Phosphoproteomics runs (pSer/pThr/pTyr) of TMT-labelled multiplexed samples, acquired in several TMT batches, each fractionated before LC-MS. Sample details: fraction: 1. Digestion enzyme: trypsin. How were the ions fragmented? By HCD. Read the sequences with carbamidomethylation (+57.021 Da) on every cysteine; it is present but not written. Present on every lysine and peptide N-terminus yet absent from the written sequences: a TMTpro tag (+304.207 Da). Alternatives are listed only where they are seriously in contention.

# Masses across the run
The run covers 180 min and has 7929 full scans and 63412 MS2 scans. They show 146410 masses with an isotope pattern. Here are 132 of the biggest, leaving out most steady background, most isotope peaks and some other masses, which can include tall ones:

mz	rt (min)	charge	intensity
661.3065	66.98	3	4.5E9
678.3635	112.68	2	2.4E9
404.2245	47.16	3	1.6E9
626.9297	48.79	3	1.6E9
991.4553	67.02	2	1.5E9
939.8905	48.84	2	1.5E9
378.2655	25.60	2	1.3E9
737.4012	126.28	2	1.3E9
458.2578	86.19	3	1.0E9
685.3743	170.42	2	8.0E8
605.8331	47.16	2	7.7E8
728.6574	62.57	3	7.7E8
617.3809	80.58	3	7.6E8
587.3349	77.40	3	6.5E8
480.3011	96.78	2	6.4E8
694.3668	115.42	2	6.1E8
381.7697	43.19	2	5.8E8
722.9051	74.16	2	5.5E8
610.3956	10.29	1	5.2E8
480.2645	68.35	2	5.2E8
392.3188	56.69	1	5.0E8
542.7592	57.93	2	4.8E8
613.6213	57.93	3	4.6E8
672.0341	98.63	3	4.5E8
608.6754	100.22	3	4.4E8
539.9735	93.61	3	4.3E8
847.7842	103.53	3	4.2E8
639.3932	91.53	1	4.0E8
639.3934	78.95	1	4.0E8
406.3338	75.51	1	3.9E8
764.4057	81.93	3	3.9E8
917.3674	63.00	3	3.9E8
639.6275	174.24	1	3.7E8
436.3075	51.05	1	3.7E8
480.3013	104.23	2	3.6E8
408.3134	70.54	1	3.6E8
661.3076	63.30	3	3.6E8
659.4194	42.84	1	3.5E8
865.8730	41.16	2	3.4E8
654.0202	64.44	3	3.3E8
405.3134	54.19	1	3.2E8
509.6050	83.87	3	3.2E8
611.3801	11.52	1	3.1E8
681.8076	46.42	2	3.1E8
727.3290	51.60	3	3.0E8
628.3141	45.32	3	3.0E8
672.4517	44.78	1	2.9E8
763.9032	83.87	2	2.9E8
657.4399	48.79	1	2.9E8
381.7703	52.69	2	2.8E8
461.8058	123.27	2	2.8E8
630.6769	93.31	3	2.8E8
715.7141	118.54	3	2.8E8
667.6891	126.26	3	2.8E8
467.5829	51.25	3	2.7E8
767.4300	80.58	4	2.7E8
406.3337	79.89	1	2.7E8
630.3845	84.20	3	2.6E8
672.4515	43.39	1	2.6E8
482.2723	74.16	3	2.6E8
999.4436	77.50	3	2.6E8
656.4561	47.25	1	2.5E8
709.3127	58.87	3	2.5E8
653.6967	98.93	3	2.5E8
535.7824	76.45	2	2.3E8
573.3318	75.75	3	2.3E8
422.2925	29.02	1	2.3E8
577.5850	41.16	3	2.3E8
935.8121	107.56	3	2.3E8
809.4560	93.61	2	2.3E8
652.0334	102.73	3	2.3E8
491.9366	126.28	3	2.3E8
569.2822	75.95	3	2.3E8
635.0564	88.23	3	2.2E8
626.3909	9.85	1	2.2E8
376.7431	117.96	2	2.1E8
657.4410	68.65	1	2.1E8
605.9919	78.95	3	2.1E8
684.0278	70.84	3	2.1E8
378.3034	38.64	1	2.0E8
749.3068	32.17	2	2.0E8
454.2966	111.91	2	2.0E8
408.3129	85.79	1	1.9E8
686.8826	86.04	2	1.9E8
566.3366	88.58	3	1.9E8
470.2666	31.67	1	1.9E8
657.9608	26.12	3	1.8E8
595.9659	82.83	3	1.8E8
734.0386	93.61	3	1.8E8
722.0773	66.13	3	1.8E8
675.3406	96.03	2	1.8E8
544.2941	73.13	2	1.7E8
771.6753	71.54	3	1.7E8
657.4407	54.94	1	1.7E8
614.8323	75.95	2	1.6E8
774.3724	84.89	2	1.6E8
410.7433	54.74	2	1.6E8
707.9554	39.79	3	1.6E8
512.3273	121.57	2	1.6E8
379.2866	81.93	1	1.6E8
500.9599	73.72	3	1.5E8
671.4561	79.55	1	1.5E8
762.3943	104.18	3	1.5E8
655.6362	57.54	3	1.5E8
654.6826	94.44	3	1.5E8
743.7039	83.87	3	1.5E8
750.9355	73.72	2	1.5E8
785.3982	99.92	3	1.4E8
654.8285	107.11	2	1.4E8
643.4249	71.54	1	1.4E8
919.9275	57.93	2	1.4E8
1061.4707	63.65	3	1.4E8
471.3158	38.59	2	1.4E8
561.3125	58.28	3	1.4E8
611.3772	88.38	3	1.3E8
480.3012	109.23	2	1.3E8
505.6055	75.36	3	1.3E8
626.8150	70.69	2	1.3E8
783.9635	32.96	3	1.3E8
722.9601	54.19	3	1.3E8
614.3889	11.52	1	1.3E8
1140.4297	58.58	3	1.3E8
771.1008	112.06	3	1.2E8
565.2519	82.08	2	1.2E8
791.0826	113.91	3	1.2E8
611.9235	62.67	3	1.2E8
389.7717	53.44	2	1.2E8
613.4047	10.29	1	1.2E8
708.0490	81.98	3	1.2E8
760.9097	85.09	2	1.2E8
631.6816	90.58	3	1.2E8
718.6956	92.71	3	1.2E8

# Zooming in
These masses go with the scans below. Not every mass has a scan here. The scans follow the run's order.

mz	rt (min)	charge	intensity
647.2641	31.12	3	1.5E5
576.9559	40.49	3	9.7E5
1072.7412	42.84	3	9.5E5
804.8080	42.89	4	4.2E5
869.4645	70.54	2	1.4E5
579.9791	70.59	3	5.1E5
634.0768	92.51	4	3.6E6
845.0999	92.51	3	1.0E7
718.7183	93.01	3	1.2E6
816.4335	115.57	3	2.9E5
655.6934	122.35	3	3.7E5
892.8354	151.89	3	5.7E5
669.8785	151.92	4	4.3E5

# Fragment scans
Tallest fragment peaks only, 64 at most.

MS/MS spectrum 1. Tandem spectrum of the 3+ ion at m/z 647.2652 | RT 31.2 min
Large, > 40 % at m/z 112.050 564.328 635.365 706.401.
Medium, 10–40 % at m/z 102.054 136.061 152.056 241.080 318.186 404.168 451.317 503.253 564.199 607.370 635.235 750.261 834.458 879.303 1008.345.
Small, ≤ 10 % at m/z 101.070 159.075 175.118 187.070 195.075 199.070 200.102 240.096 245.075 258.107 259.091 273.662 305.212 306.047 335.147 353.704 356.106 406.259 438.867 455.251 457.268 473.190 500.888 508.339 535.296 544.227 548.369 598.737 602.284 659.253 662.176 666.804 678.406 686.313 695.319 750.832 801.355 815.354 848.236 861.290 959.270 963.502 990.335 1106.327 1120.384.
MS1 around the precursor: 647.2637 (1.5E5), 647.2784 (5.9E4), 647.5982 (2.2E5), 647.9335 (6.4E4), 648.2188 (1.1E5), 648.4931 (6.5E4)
Candidates:
1. TTGAAQEEDACS(ph)CR, probability 99%
What each peak is:
101.070 Q immonium
102.054 E immonium
159.075 int. TG
175.118 y1
187.070 int. DA
200.102 int. AQ
240.096 int. QE-H2O
241.080 int. EE-H2O
245.075 int. ED
258.107 int. QE
259.091 int. EE
305.212 whole tag
335.147 y2
404.168 y3-H3PO4
406.259 b1
564.199 y4-H3PO4
564.328 b3
607.370 a4
635.235 y5-H3PO4
635.365 b4
662.176 y4
678.406 a5
706.401 b5
750.261 y6-H3PO4
834.458 b6
848.236 y6
879.303 y7-H3PO4
959.270 y7-H2O
963.502 b7
1008.345 y8-H3PO4
1106.327 y8

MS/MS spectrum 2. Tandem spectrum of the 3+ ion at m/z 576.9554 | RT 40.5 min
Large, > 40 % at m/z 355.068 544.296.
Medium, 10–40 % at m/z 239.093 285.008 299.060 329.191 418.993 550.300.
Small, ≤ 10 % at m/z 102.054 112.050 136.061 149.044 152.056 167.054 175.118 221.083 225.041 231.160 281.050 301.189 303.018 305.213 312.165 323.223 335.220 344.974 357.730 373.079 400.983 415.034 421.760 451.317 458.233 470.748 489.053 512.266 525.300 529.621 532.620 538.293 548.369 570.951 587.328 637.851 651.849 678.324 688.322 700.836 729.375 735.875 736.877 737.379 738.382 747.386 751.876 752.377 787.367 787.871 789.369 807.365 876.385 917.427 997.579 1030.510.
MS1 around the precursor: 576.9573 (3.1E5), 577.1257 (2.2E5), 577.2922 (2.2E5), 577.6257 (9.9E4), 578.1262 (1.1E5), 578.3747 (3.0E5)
Candidates:
1. RAS(ph)LQTTEEPGR, probability 98%
What each peak is:
102.054 E immonium
175.118 y1
231.160 b1^2
301.189 b3-H3PO4^2
305.213 whole tag
312.165 y3-NH3
329.191 y3
357.730 b4-H3PO4^2
421.760 b5-H3PO4^2
458.233 y4
470.748 b5^2
512.266 b6-H2O^2
544.296 precursor-H3PO4^3
570.951 precursor-H2O^3
587.328 b8-H3PO4^2
651.849 b9-H3PO4^2
688.322 y6
700.836 b9^2
789.369 y7
917.427 y8
1030.510 y9

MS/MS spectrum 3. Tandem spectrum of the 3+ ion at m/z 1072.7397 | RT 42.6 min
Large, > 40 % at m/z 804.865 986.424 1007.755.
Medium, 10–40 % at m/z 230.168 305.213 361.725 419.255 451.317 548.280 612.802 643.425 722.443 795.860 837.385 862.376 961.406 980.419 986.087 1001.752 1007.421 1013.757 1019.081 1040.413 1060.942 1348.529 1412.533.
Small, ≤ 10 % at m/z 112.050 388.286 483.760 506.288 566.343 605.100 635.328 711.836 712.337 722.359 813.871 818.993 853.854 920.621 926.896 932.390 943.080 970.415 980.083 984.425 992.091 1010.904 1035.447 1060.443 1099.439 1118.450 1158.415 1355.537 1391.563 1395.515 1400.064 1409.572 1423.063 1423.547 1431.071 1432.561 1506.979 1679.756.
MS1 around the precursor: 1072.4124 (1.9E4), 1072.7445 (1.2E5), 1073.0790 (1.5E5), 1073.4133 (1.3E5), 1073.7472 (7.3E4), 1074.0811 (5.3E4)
Candidates:
1. NSESDM(ox)DS(ph)EDGEES(ph)EEEDRDK, probability 95%
What each peak is:
305.213 whole tag
361.725 y3^2
419.255 b1
451.317 y1
483.760 y5^2
506.288 b2
548.280 y6^2
566.343 y2
612.802 y7^2
635.328 b3
711.836 y9-H3PO4^2
712.337 y9-H3PO4^2 isotope
722.359 b4
722.443 y3
804.865 y11-H3PO4^2
837.385 b5
853.854 y11^2
862.376 y12-H3PO4^2
926.896 y13-H3PO4^2
984.425 b6
1035.447 b7-CH4SO
1099.439 b7
1412.533 b10-H3PO4

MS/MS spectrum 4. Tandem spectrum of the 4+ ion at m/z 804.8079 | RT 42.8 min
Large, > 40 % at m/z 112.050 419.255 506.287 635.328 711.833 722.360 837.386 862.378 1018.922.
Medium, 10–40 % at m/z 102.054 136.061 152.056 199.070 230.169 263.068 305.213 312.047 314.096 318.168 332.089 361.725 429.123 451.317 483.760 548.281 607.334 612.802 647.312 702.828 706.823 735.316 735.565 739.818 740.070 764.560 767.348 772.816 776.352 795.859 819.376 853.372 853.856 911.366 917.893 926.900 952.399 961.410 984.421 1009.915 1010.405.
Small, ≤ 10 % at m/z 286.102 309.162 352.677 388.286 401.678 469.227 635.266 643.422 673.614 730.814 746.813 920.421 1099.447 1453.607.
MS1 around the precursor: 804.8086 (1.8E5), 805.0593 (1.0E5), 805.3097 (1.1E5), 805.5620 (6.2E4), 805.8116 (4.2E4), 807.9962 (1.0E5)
The same neutral mass as scan 3, at another charge and at about the same time. Recurring here: that scan's b6, b7, y1, y3^2, y5^2, y6^2, y7^2 and y11^2.
Candidates:
1. NSESDM(ox)DS(ph)EDGEES(ph)EEEDRDK, probability 99%
What each peak is:
102.054 E immonium
263.068 int. DM(ox)
305.213 whole tag
361.725 y3^2
419.255 b1
451.317 y1
483.760 y5^2
506.287 b2
548.281 y6^2
607.334 a3
612.802 y7^2
635.328 b3
647.312 y8-H3PO4^2
711.833 y9-H3PO4^2
722.360 b4
776.352 y10-H3PO4^2
819.376 b5-H2O
837.386 b5
853.856 y11^2
862.378 y12-H3PO4^2
911.366 y12^2
920.421 b6-CH4SO
926.900 y13-H3PO4^2
984.421 b6
1010.405 y14-H3PO4^2
1099.447 b7

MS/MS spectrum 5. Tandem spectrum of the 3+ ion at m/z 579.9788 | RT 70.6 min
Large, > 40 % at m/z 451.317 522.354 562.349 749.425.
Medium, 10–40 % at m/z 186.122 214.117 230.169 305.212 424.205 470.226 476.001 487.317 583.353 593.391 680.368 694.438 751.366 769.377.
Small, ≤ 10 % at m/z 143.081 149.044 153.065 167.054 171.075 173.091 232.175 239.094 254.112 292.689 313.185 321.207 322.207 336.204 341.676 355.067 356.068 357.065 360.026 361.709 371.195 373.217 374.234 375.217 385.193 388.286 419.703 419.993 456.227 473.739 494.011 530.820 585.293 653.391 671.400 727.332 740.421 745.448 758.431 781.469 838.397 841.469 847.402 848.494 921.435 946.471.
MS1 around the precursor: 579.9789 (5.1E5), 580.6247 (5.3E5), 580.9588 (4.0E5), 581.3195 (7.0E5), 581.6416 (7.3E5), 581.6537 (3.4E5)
Candidates:
1. S(ph)LPSSTSTAAK, probability 95%
What each peak is:
305.212 whole tag
451.317 y1
487.317 b2-H3PO4
522.354 y2
585.293 b2
593.391 y3
671.400 b4-H3PO4
694.438 y4
751.366 b4-H2O
758.431 b5-H3PO4
769.377 b4
781.469 y5
838.397 b5-H2O

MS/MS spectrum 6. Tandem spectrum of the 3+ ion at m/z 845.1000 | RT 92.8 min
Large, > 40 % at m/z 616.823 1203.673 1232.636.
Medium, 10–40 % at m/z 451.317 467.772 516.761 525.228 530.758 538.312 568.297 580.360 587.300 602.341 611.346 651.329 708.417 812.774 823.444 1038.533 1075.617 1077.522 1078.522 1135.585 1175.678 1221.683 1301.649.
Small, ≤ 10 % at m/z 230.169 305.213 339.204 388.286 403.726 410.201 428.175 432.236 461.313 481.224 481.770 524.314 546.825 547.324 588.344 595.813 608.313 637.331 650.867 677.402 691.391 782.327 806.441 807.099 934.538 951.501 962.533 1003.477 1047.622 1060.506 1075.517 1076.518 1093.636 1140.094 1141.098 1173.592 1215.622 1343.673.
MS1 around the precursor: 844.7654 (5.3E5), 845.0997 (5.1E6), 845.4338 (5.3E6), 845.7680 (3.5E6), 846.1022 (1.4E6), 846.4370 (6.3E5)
Candidates:
1. RFS(ph)EGVLQPPSQDQEK, probability 98%
What each peak is:
305.213 whole tag
339.204 b3-H3PO4^2
403.726 b4-H3PO4^2
410.201 int. QPPS
428.175 int. PSQD
432.236 b5-H3PO4^2
451.317 y1
461.313 b1
481.224 b5^2
481.770 b6-H3PO4^2
525.228 int. PPSQD
530.758 b6^2
538.312 b7-H3PO4^2
568.297 y7^2
580.360 y2
587.300 b7^2
602.341 b8-H3PO4^2
608.313 y8-NH3^2
616.823 y8^2
650.867 b9-H3PO4^2
651.329 b8^2
677.402 b3-H3PO4
691.391 y3-NH3
708.417 y3
806.441 b4-H3PO4
823.444 y4
951.501 y5
962.533 b6-H3PO4
1038.533 y6
1060.506 b6
1075.617 b7-H3PO4
1135.585 y7
1173.592 b7
1203.673 b8-H3PO4
1232.636 y8
1301.649 b8
1343.673 y9-NH3

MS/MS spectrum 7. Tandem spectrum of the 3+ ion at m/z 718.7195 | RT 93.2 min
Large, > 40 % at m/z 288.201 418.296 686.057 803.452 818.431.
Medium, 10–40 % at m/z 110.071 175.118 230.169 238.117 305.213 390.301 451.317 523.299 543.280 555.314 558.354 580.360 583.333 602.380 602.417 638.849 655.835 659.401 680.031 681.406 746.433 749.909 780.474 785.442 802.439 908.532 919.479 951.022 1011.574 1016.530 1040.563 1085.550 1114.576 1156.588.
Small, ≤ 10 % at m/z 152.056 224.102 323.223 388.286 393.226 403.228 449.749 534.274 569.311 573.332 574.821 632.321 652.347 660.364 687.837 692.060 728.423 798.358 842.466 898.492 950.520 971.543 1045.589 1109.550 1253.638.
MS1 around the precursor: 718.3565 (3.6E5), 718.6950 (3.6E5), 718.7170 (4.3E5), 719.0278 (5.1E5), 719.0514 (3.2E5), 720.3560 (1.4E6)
Candidates:
1. LAS(ph)PGEGLHQVTEK, probability 98%
What each peak is:
110.071 H immonium
305.213 whole tag
390.301 a1
418.296 b1
451.317 y1
523.299 y6^2
558.354 b3-H3PO4
574.821 b9-H3PO4^2
580.360 y2
638.849 b10-H3PO4^2
681.406 y3
686.057 precursor-H3PO4^3
687.837 b10^2
749.909 y11^2
780.474 y4
898.492 b7-H3PO4
908.532 y5
1011.574 b8-H3PO4
1045.589 y6
1109.550 b8

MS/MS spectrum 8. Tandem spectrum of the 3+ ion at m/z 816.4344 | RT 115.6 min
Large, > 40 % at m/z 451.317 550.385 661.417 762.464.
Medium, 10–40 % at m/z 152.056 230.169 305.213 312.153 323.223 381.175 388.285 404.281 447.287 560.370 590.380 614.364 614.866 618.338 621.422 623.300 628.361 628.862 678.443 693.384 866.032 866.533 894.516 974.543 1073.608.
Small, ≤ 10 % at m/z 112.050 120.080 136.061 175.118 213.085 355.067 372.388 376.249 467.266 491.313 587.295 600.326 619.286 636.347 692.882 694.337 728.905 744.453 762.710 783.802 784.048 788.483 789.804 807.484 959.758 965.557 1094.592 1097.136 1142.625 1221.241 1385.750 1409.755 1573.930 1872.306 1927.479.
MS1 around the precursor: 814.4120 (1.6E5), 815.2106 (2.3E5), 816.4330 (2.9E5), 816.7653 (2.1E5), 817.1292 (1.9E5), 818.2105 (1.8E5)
Candidates:
1. VSVATPDVS(ph)LEASEGAVK, probability 99%
What each peak is:
213.085 int. PD
305.213 whole tag
312.153 int. PDV
404.281 b1
451.317 y1
491.313 b2
550.385 y2
590.380 b3
621.422 y3
661.417 b4
678.443 y4
744.453 b5-H2O
762.464 b5
807.484 y5
894.516 y6
965.557 y7
974.543 b7
1073.608 b8
1094.592 y8
1142.625 b9-H3PO4

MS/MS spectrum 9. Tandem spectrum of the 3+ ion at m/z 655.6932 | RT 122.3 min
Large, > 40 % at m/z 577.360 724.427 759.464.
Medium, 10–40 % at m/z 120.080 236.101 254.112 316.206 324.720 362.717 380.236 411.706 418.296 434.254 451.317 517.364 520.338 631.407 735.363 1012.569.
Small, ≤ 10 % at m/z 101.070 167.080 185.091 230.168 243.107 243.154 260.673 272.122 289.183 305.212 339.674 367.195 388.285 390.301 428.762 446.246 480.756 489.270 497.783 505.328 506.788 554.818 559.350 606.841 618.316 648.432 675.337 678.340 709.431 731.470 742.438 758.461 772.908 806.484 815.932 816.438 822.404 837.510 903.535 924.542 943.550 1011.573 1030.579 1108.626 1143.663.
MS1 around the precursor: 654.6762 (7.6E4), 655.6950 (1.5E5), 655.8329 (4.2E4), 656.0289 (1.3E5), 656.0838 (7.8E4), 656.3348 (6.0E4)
Candidates:
1. IVNQPSSLFGS(ph)K, probability 99%
What each peak is:
101.070 Q immonium
120.080 F immonium
167.080 int. PS-H2O
185.091 int. PS
243.107 int. NQ
254.112 int. PSS-H2O
260.673 y2-H3PO4^2
272.122 int. PSS
289.183 y3-H3PO4^2
305.212 whole tag
362.717 y4-H3PO4^2
390.301 a1
411.706 y4^2
418.296 b1
451.317 y1
517.364 b2
520.338 y2-H3PO4
554.818 y8-H3PO4^2
577.360 y3-H3PO4
618.316 y2
631.407 b3
675.337 y3
724.427 y4-H3PO4
731.470 a4
742.438 b4-NH3
759.464 b4
822.404 y4
837.510 y5-H3PO4
924.542 y6-H3PO4
943.550 b6
1011.573 y7-H3PO4
1012.569 b7-H2O
1030.579 b7
1108.626 y8-H3PO4
1143.663 b8

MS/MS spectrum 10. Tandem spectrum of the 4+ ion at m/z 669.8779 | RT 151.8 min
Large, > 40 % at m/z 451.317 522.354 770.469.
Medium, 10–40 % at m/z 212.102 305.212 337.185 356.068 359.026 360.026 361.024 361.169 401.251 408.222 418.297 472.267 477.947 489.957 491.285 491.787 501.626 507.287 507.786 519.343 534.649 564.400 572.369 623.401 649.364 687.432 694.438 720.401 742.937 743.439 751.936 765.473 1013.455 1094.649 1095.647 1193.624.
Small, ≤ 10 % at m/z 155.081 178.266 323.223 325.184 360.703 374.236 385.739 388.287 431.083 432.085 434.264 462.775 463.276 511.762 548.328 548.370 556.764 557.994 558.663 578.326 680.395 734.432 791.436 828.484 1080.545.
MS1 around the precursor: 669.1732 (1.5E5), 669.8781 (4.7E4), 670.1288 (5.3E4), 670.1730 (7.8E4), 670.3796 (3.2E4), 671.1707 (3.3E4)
Candidates:
1. LTPAT(ph)PGGLPPAAAVAAAAATAK, probability 90%
What each peak is:
212.102 int. PGG
305.212 whole tag
325.184 int. PGGL
337.185 int. PPAA
374.236 y5-H2O^2
408.222 int. PPAAA
418.297 b1
451.317 y1
507.287 int. PPAAAV
519.343 b2
522.354 y2
623.401 y3
687.432 b4
694.438 y4
742.937 y14^2
743.439 y14^2 isotope
765.473 y5
770.469 b5-H3PO4
1094.649 b9-H3PO4
1095.647 b9-H3PO4 isotope

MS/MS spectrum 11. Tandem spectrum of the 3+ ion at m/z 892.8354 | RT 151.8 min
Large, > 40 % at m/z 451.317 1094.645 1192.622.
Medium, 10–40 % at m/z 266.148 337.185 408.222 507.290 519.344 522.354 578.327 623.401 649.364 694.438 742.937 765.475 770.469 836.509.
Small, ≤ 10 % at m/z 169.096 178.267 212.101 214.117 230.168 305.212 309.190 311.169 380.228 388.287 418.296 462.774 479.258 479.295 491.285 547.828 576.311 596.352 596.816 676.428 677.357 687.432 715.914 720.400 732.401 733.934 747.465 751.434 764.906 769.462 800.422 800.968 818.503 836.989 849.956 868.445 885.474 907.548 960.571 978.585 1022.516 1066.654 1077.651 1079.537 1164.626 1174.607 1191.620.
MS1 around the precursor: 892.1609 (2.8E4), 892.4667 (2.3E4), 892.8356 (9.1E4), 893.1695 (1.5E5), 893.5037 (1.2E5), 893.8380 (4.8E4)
The same neutral mass as scan 10, in a different charge state and at about the same time. Shared peaks include scan 10's b2, b4, y1, y2, y3, y4, y5 and y14^2.
Candidates:
1. LTPAT(ph)PGGLPPAAAVAAAAATAK, probability 99%
What each peak is:
169.096 int. PA
212.101 int. PGG
214.117 int. AAA
266.148 int. PPA
305.212 whole tag
311.169 int. PAAA
337.185 int. PPAA
408.222 int. PPAAA
418.296 b1
451.317 y1
507.290 int. PPAAAV
519.344 b2
522.354 y2
623.401 y3
676.428 y4-H2O
687.432 b4
694.438 y4
733.934 y14-H2O^2
742.937 y14^2
747.465 y5-H2O
765.475 y5
770.469 b5-H3PO4
818.503 y6-H2O
836.509 y6
868.445 b5
907.548 y7
960.571 y8-H2O
978.585 y8
1022.516 b7
1077.651 y9
1079.537 b8
1094.645 b9-H3PO4
1164.626 a9
1174.607 b9-H2O
1192.622 b9

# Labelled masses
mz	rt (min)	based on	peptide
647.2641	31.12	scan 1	TTGAAQEEDACS(ph)CR
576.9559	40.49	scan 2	RAS(ph)LQTTEEPGR
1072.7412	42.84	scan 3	NSESDM(ox)DS(ph)EDGEES(ph)EEEDRDK
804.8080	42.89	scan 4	NSESDM(ox)DS(ph)EDGEES(ph)EEEDRDK
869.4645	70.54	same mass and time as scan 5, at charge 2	S(ph)LPSSTSTAAK
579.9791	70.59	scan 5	S(ph)LPSSTSTAAK
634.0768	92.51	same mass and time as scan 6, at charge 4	RFS(ph)EGVLQPPSQDQEK
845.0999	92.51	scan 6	RFS(ph)EGVLQPPSQDQEK
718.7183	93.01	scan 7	LAS(ph)PGEGLHQVTEK
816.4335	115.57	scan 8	VSVATPDVS(ph)LEASEGAVK
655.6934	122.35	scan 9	IVNQPSSLFGS(ph)K
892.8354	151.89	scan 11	LTPAT(ph)PGGLPPAAAVAAAAATAK
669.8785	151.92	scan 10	LTPAT(ph)PGGLPPAAAVAAAAATAK